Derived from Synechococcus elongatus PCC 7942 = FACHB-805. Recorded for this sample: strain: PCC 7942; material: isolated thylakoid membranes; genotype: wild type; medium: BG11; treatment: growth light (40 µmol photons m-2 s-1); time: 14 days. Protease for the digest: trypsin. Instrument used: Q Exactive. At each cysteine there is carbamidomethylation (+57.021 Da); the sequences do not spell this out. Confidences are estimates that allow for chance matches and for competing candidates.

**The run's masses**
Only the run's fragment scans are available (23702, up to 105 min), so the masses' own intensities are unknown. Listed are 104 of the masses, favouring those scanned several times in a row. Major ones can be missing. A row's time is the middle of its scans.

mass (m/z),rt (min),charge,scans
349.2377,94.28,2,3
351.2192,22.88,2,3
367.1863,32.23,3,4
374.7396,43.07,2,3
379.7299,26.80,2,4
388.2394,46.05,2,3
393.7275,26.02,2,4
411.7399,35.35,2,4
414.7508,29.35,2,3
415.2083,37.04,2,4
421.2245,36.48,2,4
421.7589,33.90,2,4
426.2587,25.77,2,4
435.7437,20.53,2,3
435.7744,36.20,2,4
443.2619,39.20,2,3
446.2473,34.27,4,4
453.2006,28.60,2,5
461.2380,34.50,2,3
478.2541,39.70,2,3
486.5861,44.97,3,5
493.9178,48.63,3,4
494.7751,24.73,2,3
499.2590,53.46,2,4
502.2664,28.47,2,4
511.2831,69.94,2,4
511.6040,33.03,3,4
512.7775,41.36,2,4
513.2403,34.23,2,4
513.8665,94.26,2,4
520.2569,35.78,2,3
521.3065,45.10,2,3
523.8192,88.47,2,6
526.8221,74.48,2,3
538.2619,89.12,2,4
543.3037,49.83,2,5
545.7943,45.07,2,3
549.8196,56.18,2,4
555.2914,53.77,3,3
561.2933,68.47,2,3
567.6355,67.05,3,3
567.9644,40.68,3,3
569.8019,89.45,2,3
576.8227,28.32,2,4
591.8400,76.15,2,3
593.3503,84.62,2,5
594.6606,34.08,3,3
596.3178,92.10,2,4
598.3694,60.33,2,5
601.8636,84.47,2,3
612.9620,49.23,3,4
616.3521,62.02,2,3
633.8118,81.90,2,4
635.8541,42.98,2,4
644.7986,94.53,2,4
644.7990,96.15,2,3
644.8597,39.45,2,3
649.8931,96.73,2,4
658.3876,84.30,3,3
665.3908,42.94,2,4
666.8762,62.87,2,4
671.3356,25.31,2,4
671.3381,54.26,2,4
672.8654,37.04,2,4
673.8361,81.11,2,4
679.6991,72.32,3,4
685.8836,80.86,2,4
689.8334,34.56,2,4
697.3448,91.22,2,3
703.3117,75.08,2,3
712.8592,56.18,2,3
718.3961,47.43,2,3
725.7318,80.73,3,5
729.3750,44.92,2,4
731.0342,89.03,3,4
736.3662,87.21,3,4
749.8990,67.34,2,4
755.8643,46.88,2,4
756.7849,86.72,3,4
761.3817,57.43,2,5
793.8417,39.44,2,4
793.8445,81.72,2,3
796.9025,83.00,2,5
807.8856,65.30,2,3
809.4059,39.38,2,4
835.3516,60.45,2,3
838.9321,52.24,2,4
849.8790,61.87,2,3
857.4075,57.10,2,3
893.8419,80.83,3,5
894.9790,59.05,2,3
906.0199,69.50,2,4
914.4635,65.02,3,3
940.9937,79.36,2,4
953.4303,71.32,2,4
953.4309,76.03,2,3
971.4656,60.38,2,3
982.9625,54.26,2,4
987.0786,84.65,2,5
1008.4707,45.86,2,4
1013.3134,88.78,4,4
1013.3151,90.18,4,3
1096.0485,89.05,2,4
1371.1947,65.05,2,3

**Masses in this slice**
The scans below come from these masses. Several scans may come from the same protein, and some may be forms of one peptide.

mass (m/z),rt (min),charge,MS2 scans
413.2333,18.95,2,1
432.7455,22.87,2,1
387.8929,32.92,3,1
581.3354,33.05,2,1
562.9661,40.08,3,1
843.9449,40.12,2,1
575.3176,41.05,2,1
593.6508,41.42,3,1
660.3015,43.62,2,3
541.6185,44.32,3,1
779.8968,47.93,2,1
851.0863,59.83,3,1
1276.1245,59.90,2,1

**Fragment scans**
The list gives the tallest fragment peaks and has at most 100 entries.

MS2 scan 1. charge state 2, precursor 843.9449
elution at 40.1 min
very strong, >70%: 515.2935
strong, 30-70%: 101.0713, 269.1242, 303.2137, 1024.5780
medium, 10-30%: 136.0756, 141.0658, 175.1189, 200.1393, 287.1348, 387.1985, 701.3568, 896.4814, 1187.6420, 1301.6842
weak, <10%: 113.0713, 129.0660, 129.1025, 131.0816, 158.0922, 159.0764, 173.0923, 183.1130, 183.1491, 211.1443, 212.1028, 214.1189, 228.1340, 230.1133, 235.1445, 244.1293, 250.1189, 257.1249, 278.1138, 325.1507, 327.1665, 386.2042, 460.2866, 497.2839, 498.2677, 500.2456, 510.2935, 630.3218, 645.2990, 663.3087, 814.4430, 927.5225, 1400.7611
Assignment: GTQVNYPILADPDRK
ID confidence: very high
Runners-up: n/a
Ions assigned:
101.0713: imm. Q
129.1025: y(1)-H2O
131.0816: a(2)
136.0756: imm. Y
141.0658: b(2)-H2O
159.0764: b(2)
183.1491: internal PI-CO
200.1393: internal QV-CO
211.1443: internal PI
212.1028: internal TQ-H2O
214.1189: internal VN
228.1340: internal QV
230.1133: internal TQ
250.1189: internal NY-CO
269.1242: b(3)-H2O
278.1138: internal NY
287.1348: b(3)
303.2137: y(2)
386.2042: b(4)
497.2839: y(4)-H2O
498.2677: y(4)-NH3
500.2456: b(5)
510.2935: internal PILAD
515.2935: y(4)
630.3218: y(5)
645.2990: b(6)-H2O
663.3087: b(6)
701.3568: y(6)
814.4430: y(7)
927.5225: y(8)
1024.5780: y(9)
1187.6420: y(10)
1301.6842: y(11)
1400.7611: y(12)

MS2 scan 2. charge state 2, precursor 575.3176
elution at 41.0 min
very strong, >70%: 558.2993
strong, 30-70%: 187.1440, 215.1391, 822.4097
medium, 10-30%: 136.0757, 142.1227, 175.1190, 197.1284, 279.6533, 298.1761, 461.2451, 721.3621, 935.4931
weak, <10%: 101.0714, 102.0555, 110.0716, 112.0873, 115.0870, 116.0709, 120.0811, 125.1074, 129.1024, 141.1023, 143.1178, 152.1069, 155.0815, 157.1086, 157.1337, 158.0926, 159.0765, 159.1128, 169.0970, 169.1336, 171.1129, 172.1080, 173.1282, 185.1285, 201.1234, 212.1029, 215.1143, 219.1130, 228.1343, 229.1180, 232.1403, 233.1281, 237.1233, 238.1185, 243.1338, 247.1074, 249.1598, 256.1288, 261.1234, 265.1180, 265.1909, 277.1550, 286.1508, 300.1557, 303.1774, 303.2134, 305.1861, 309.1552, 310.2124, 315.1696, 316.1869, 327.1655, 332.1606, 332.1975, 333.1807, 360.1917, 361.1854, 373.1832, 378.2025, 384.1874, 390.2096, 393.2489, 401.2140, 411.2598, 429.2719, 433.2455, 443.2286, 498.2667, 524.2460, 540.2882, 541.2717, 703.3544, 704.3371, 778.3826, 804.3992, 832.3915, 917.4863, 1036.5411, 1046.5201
Assignment: LTLTYPASAGR
ID confidence: very high
Runners-up: n/a
Ions assigned:
112.0873: imm. R-NH3
136.0757: imm. Y
141.1023: internal PA-CO
157.1086: y(1)-H2O
158.0926: y(1)-NH3
159.0765: internal AS
169.0970: internal PA
175.1190: y(1)
187.1440: a(2)
197.1284: b(2)-H2O
215.1143: y(2)-NH3
215.1391: b(2)
232.1403: y(2)
233.1281: internal YP-CO
237.1233: internal TY-CO
238.1185: internal PAS-H2O
247.1074: internal TY-H2O
256.1288: internal PAS
261.1234: internal YP
265.1180: internal TY
279.6533: y(6)^2
286.1508: y(3)-NH3
298.1761: internal TLT-H2O
303.1774: y(3)
310.2124: b(3)-H2O
316.1869: internal TLT
327.1655: internal PASA
332.1606: internal YPA
360.1917: internal LTY-H2O
361.1854: y(7)^2
373.1832: y(4)-NH3
378.2025: internal LTY
384.1874: internal PASAG
390.2096: y(4)
411.2598: b(4)-H2O
429.2719: b(4)
461.2451: y(5)
540.2882: y(6)-H2O
541.2717: y(6)-NH3
558.2993: y(6)
703.3544: y(7)-H2O
704.3371: y(7)-NH3
721.3621: y(7)
804.3992: y(8)-H2O
822.4097: y(8)
917.4863: y(9)-H2O
935.4931: y(9)
1036.5411: y(10)

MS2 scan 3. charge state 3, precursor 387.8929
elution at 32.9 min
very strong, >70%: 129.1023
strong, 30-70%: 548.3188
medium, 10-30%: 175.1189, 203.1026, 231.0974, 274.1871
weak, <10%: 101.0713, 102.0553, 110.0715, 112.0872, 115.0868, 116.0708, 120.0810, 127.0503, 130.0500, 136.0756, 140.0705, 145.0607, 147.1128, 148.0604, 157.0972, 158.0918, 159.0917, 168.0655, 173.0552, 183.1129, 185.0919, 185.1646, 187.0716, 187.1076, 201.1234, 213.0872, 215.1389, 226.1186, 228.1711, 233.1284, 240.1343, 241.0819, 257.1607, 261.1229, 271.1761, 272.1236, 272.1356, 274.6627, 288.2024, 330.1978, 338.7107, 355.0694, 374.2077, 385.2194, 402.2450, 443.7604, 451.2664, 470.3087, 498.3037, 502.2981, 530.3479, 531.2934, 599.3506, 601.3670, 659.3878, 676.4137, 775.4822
Assignment: GVTEVKPYLR
ID confidence: very high
Runners-up: n/a
Ions assigned:
102.0553: imm. E
112.0872: imm. R-NH3
129.1023: a(2)
136.0756: imm. Y
157.0972: b(2)
158.0918: y(1)-NH3
175.1189: y(1)
183.1129: internal VT-H2O
201.1234: internal VT
203.1026: internal TE-CO
213.0872: internal TE-H2O
228.1711: internal VK
231.0974: internal TE
233.1284: internal PY-CO
240.1343: b(3)-H2O
261.1229: internal PY
271.1761: y(2)-NH3
274.6627: y(4)^2
288.2024: y(2)
330.1978: y(5)-NH3^2
338.7107: y(5)^2
374.2077: internal PYL
443.7604: y(7)-H2O^2
451.2664: y(3)
531.2934: y(4)-NH3
548.3188: y(4)
659.3878: y(5)-NH3
676.4137: y(5)
775.4822: y(6)

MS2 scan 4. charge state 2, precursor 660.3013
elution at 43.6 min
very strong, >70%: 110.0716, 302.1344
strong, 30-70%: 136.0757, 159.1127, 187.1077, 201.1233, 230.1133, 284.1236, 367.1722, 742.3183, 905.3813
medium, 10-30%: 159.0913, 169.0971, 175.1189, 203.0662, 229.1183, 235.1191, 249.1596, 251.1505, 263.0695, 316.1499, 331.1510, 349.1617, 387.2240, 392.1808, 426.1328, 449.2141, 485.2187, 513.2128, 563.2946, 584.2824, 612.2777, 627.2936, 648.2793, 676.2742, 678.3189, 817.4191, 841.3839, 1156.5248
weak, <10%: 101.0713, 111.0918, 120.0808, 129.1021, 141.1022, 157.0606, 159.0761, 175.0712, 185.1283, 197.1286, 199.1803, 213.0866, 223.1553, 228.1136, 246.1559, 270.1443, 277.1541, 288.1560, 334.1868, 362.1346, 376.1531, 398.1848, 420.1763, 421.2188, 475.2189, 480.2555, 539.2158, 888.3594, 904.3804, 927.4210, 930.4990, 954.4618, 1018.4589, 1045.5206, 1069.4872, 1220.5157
Assignment: VSDLYDM(+15.99)IHPN
ID confidence: very high
Runners-up: n/a
Ions assigned:
110.0716: imm. H
136.0757: imm. Y
159.1127: a(2)
169.0971: b(2)-H2O
175.0712: internal SD-CO
187.1077: b(2)
201.1233: internal DL-CO
203.0662: internal SD
213.0866: y(2)-NH3
223.1553: internal IH-CO
229.1183: internal DL
230.1133: y(2)
235.1191: internal HP
249.1596: internal LY-CO
251.1505: internal IH
263.0695: internal DM(+15.99)
277.1541: internal LY
284.1236: b(3)-H2O
302.1344: b(3)
316.1499: internal SDL
349.1617: y(3)-H2O
367.1722: y(3)
376.1531: internal DM(+15.99)I
392.1808: internal DLY
398.1848: internal M(+15.99)IH
426.1328: internal YDM(+15.99)
480.2555: y(4)
513.2128: internal DM(+15.99)IH
539.2158: internal LYDM(+15.99)
563.2946: y(5)-CH4SO
627.2936: y(5)
678.3189: y(6)-CH4SO
742.3183: y(6)
841.3839: y(7)-CH4SO
888.3594: y(7)-NH3
905.3813: y(7)
954.4618: y(8)-CH4SO
1018.4589: y(8)
1069.4872: y(9)-CH4SO
1156.5248: y(10)-CH4SO
1220.5157: y(10)

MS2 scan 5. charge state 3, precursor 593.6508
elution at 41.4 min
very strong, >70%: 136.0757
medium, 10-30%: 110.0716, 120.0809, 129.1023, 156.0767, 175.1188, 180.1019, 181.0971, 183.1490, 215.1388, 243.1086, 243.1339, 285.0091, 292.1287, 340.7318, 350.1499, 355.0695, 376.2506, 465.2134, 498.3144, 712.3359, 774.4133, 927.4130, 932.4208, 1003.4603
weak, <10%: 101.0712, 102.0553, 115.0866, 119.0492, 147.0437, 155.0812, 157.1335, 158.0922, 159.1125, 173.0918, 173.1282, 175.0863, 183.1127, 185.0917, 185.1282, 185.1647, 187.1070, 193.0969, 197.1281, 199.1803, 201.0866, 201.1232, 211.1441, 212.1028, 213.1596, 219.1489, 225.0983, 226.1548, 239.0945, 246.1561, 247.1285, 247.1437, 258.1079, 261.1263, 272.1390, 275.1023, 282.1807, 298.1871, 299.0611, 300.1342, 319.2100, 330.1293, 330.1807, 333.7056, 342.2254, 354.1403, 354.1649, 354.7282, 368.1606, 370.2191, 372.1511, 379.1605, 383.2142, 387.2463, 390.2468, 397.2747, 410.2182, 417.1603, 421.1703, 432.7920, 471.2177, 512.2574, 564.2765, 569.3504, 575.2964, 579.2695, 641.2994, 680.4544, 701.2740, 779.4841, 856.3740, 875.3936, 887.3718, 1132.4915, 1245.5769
Assignment: RNVKPIALSVDDVESH
ID confidence: very high
Runners-up: n/a
Ions assigned:
102.0553: imm. E
110.0716: imm. H
156.0767: y(1)
225.0983: y(2)-H2O
243.1086: y(2)
298.1871: b(5)^2
342.2254: a(3)
354.1403: y(3)-H2O
354.7282: b(6)^2
370.2191: b(3)
372.1511: y(3)
390.2468: b(7)^2
471.2177: y(4)
498.3144: b(4)
701.2740: y(6)
779.4841: b(7)
887.3718: y(8)

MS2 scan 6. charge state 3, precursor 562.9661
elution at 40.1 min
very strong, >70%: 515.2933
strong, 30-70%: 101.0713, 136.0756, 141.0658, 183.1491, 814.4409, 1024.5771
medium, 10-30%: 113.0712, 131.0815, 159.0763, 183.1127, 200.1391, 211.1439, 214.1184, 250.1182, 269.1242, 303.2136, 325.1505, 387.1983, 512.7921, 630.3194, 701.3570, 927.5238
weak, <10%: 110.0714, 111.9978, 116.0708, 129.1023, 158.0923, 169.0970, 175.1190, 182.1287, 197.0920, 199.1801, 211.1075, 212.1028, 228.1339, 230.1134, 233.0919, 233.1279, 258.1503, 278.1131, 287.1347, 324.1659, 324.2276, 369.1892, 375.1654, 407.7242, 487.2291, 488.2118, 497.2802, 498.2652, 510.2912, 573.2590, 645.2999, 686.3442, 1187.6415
Same neutral mass as scan 1, in a different charge state and at about the same time. Recurring here: scan 1's y(2), y(4), y(5), y(6), y(7), y(8), y(9) and y(10).
Assignment: GTQVNYPILADPDRK
ID confidence: very high
Runners-up: n/a
Ions assigned:
101.0713: imm. Q
129.1023: y(1)-H2O
131.0815: a(2)
136.0756: imm. Y
141.0658: b(2)-H2O
159.0763: b(2)
183.1491: internal PI-CO
200.1391: internal QV-CO
211.1439: internal PI
212.1028: internal TQ-H2O
214.1184: internal VN
228.1339: internal QV
230.1134: internal TQ
250.1182: internal NY-CO
258.1503: y(4)^2
269.1242: b(3)-H2O
278.1131: internal NY
287.1347: b(3)
303.2136: y(2)
324.2276: internal PIL
369.1892: internal PDR
375.1654: internal NYP
407.7242: y(7)^2
497.2802: y(4)-H2O
498.2652: y(4)-NH3
510.2912: internal PILAD
512.7921: y(9)^2
515.2933: y(4)
630.3194: y(5)
645.2999: b(6)-H2O
701.3570: y(6)
814.4409: y(7)
927.5238: y(8)
1024.5771: y(9)
1187.6415: y(10)

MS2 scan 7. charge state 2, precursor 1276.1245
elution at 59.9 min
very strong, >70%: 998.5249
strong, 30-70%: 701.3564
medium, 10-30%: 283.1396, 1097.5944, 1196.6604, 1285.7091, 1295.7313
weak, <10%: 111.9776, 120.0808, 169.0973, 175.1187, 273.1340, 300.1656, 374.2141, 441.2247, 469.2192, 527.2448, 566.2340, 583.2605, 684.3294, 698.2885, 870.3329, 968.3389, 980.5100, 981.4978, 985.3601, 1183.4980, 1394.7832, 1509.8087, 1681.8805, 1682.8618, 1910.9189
Assignment: ATPANWNDGDDVVVVPSIPTEQAR
ID confidence: high
Runners-up: n/a
Ions assigned:
169.0973: internal PA
175.1187: y(1)
283.1396: internal PAN
374.2141: y(3)
469.2192: internal PANW
527.2448: internal PTEQA
583.2605: internal PANWN
684.3294: y(6)-NH3
698.2885: internal PANWND
701.3564: y(6)
980.5100: y(9)-H2O
981.4978: y(9)-NH3
998.5249: y(9)
1097.5944: y(10)
1196.6604: y(11)
1295.7313: y(12)
1681.8805: y(16)

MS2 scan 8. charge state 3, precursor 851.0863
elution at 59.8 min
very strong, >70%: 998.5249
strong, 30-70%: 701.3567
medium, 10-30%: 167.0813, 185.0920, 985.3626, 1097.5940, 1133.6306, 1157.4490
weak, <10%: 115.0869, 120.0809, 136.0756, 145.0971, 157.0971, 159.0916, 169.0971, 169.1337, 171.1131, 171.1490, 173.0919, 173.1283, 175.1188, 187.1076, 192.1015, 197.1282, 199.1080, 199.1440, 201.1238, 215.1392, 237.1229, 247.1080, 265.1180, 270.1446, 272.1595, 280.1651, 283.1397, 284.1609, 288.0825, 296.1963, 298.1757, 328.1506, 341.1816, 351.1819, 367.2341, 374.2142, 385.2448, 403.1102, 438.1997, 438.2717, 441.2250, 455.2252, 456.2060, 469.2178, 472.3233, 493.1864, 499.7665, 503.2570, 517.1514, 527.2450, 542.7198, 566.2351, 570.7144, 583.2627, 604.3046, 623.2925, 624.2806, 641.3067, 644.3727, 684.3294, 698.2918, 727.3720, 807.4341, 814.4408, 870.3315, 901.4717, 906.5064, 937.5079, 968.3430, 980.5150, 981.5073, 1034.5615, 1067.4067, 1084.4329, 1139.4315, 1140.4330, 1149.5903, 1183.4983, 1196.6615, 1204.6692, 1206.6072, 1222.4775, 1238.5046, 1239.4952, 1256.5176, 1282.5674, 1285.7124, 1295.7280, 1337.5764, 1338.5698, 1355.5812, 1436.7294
Same neutral mass as scan 7, in a different charge state and at about the same time. Recurring here: that scan's y(1), y(3), y(6), y(9), y(10), y(11) and y(12).
Assignment: ATPANWNDGDDVVVVPSIPTEQAR
ID confidence: very high
Runners-up: n/a
Ions assigned:
145.0971: a(2)
157.0971: internal PS-CO
159.0916: imm. W
167.0813: internal PS-H2O
169.0971: internal PA
169.1337: internal VP-CO
171.1131: internal TP-CO
171.1490: internal VV-CO
173.0919: b(2)
173.1283: internal SI-CO
175.1188: y(1)
185.0920: internal PS
197.1282: internal VP
199.1080: internal TP
199.1440: internal VV
201.1238: internal SI
270.1446: b(3)
280.1651: internal PSI-H2O
283.1397: internal PAN
284.1609: internal VPS
288.0825: internal DGD
296.1963: internal VVP
298.1757: internal PSI
328.1506: internal PTE
341.1816: b(4)
351.1819: y(6)^2
374.2142: y(3)
403.1102: internal DGDD
438.1997: b(5)-NH3
455.2252: b(5)
456.2060: internal PTEQ
469.2178: internal PANW
499.7665: y(9)^2
503.2570: y(4)
527.2450: internal PTEQA
583.2627: internal PANWN
604.3046: y(5)
623.2925: b(6)-H2O
624.2806: b(6)-NH3
641.3067: b(6)
684.3294: y(6)-NH3
698.2918: internal PANWND
701.3567: y(6)
814.4408: y(7)
901.4717: y(8)
980.5150: y(9)-H2O
981.5073: y(9)-NH3
998.5249: y(9)
1097.5940: y(10)
1139.4315: b(11)-H2O
1140.4330: b(11)-H2O isotope
1157.4490: b(11)
1196.6615: y(11)
1238.5046: b(12)-H2O
1239.4952: b(12)-NH3
1256.5176: b(12)
1295.7280: y(12)
1337.5764: b(13)-H2O
1338.5698: b(13)-NH3
1355.5812: b(13)

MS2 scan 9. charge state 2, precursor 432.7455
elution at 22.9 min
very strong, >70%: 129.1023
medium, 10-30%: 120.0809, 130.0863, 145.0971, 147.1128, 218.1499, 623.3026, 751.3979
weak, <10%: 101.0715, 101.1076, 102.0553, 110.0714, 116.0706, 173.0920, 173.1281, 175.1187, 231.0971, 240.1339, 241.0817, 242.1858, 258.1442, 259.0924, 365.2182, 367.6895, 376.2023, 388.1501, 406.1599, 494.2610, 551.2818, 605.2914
Assignment: LKEEFAK
ID confidence: very high
Runners-up: n/a
Ions assigned:
101.1076: imm. K
102.0553: imm. E
120.0809: imm. F
129.1023: y(1)-H2O
130.0863: y(1)-NH3
147.1128: y(1)
218.1499: y(2)
231.0971: internal EE-CO
240.1339: internal KE-H2O
241.0817: internal EE-H2O
242.1858: b(2)
258.1442: internal KE
259.0924: internal EE
365.2182: y(3)
367.6895: y(6)-NH3^2
376.2023: y(6)^2
388.1501: internal EEF-H2O
406.1599: internal EEF
494.2610: y(4)
605.2914: y(5)-H2O
623.3026: y(5)
751.3979: y(6)

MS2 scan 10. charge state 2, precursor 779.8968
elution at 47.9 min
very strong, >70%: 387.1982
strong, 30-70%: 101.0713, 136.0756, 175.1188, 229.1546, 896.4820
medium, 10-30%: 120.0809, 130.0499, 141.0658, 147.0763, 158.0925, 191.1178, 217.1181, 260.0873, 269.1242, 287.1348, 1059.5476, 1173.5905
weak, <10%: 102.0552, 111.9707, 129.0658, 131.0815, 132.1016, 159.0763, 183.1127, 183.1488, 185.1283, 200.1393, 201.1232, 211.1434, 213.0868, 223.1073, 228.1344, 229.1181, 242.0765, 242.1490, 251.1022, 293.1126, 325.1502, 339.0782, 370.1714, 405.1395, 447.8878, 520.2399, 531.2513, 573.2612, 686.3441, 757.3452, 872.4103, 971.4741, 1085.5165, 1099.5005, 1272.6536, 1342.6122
Relative to scan 1, the neutral mass is about 128.10 Da lighter. The peaks in common include that scan's b(2) and b(3). Moved by the same mass: that scan's y(2) to 175.1188 (y(1) here), y(4) to 387.1982 (y(3) here), y(6) to 573.2612 (y(5) here), y(7) to 686.3441 (y(6) here), y(9) to 896.4820 (y(8) here).
Assignment: GTQVNYPILADPDR
ID confidence: very high
Runners-up: n/a
Ions assigned:
101.0713: imm. Q
131.0815: a(2)
136.0756: imm. Y
141.0658: b(2)-H2O
158.0925: y(1)-NH3
159.0763: b(2)
175.1188: y(1)
183.1488: internal PI-CO
185.1283: internal LA
200.1393: internal QV-CO
211.1434: internal PI
213.0868: internal DP
228.1344: internal QV
269.1242: b(3)-H2O
287.1348: b(3)
370.1714: y(3)-NH3
387.1982: y(3)
573.2612: y(5)
686.3441: y(6)
896.4820: y(8)
1059.5476: y(9)
1173.5905: y(10)
1272.6536: y(11)

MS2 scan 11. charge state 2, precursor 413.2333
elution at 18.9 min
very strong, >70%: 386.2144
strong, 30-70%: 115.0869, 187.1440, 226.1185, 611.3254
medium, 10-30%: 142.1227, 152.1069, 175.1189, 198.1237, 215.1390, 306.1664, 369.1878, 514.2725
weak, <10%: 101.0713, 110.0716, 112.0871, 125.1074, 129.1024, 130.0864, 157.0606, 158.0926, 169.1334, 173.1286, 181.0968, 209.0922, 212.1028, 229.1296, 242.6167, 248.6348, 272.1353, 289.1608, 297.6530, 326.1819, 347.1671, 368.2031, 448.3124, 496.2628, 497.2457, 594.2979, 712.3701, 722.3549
Assignment: LTPQPNR
ID confidence: very high
Runners-up: n/a
Ions assigned:
101.0713: imm. Q
112.0871: imm. R-NH3
158.0926: y(1)-NH3
175.1189: y(1)
187.1440: a(2)
198.1237: internal PQ-CO
212.1028: internal PN
215.1390: b(2)
226.1185: internal PQ
272.1353: y(2)-NH3
289.1608: y(2)
297.6530: y(5)-NH3^2
306.1664: y(5)^2
368.2031: y(3)-H2O
369.1878: y(3)-NH3
386.2144: y(3)
496.2628: y(4)-H2O
497.2457: y(4)-NH3
514.2725: y(4)
594.2979: y(5)-NH3
611.3254: y(5)
712.3701: y(6)

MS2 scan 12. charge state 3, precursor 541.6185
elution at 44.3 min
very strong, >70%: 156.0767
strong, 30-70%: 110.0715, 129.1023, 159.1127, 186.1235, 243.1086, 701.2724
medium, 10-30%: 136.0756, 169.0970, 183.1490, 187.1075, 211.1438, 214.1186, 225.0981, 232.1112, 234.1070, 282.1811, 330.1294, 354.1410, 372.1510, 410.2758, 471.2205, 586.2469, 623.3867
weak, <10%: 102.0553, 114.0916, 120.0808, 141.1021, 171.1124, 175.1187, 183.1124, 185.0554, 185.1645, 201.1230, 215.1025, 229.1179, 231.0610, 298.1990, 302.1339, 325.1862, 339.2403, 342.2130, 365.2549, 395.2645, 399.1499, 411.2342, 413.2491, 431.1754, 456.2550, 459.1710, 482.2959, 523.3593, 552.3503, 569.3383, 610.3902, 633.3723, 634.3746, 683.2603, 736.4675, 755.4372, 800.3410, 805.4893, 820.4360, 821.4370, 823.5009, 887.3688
Against scan 5, this peptide measures about 156.10 Da lighter. Shared peaks include that scan's y(1), y(2), y(3), y(4), y(6) and y(8). Moved by the same mass: that scan's b(3) to 214.1186 (b(2) here), b(4) to 342.2130 (b(3) here), b(7) to 623.3867 (b(6) here).
Assignment: NVKPIALSVDDVESH
ID confidence: very high
Runners-up: n/a
Ions assigned:
102.0553: imm. E
110.0715: imm. H
156.0767: y(1)
159.1127: internal SV-CO
169.0970: internal SV-H2O
183.1124: internal LS-H2O
183.1490: internal PI-CO
186.1235: a(2)
187.1075: internal SV
201.1230: internal LS
211.1438: internal PI
214.1186: b(2)
215.1025: internal VD
225.0981: y(2)-H2O
229.1179: internal VE
231.0610: internal DD
243.1086: y(2)
282.1811: internal PIA
302.1339: internal SVD
325.1862: b(3)-NH3
330.1294: internal VDD
339.2403: internal KPI
342.2130: b(3)
354.1410: y(3)-H2O
372.1510: y(3)
395.2645: internal PIAL
410.2758: internal KPIA
431.1754: internal DVES
459.1710: internal DDVE
471.2205: y(4)
482.2959: internal PIALS
552.3503: b(5)
586.2469: y(5)
623.3867: b(6)
683.2603: y(6)-H2O
701.2724: y(6)
736.4675: b(7)
800.3410: y(7)
805.4893: b(8)-H2O
823.5009: b(8)
887.3688: y(8)

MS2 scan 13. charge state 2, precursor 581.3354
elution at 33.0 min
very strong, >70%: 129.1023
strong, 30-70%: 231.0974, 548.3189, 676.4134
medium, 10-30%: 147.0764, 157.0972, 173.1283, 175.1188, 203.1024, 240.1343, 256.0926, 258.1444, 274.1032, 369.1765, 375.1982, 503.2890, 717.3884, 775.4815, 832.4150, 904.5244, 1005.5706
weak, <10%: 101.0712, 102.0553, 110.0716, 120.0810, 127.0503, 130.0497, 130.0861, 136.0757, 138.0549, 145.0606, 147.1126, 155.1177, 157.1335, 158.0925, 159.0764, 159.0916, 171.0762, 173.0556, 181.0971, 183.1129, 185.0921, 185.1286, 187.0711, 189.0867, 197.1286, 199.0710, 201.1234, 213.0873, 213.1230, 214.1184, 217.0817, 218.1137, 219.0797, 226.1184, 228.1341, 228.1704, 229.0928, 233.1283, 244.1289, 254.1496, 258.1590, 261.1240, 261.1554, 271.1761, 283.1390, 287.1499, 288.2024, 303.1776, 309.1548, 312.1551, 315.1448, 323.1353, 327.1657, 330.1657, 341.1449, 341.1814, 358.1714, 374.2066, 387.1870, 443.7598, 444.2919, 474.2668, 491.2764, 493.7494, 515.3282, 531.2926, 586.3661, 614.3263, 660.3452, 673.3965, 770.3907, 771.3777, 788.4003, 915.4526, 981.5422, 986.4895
Same neutral mass as scan 3, in a different charge state and at about the same time. Recurring here: that scan's b(2), y(1), y(2), y(4), y(5) and y(6).
Assignment: GVTEVKPYLR
ID confidence: very high
Runners-up: n/a
Ions assigned:
102.0553: imm. E
129.1023: a(2)
136.0757: imm. Y
157.0972: b(2)
158.0925: y(1)-NH3
173.1283: internal VT-CO
175.1188: y(1)
183.1129: internal VT-H2O
201.1234: internal VT
203.1024: internal TE-CO
213.0873: internal TE-H2O
228.1704: internal VK
231.0974: internal TE
233.1283: internal PY-CO
240.1343: b(3)-H2O
258.1444: b(3)
261.1240: internal PY
271.1761: y(2)-NH3
288.2024: y(2)
312.1551: internal VTE-H2O
330.1657: internal VTE
369.1765: b(4)-H2O
374.2066: internal PYL
387.1870: b(4)
443.7598: y(7)-H2O^2
503.2890: y(8)^2
531.2926: y(4)-NH3
548.3189: y(4)
676.4134: y(5)
775.4815: y(6)
904.5244: y(7)
1005.5706: y(8)

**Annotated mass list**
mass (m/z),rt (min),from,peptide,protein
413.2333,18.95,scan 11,LTPQPNR,1-Cys peroxiredoxin (Q31KE0)
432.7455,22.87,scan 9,LKEEFAK,1-Cys peroxiredoxin (Q31KE0)
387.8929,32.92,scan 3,GVTEVKPYLR,1-Cys peroxiredoxin (Q31KE0)
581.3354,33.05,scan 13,GVTEVKPYLR,1-Cys peroxiredoxin (Q31KE0)
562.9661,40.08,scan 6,GTQVNYPILADPDRK,1-Cys peroxiredoxin (Q31KE0)
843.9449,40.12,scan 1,GTQVNYPILADPDRK,1-Cys peroxiredoxin (Q31KE0)
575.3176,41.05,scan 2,LTLTYPASAGR,1-Cys peroxiredoxin (Q31KE0)
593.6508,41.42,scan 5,RNVKPIALSVDDVESH,1-Cys peroxiredoxin (Q31KE0)
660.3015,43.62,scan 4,VSDLYDM(+15.99)IHPN,1-Cys peroxiredoxin (Q31KE0)
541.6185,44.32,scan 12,NVKPIALSVDDVESH,1-Cys peroxiredoxin (Q31KE0)
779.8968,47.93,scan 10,GTQVNYPILADPDR,1-Cys peroxiredoxin (Q31KE0)
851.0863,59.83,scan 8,ATPANWNDGDDVVVVPSIPTEQAR,1-Cys peroxiredoxin (Q31KE0)
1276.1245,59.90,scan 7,ATPANWNDGDDVVVVPSIPTEQAR,1-Cys peroxiredoxin (Q31KE0)

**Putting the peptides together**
- Scans 1, 2, 3, 4, 5, 6, 7, 8, 9, 10, 11, 12 and 13: 10 peptides of 1-Cys peroxiredoxin (Synpcc7942_2449, Q31KE0). These scans cover residues 55-77, 89-114, 135-145, 166-189 and 195-211 of its 211 residues.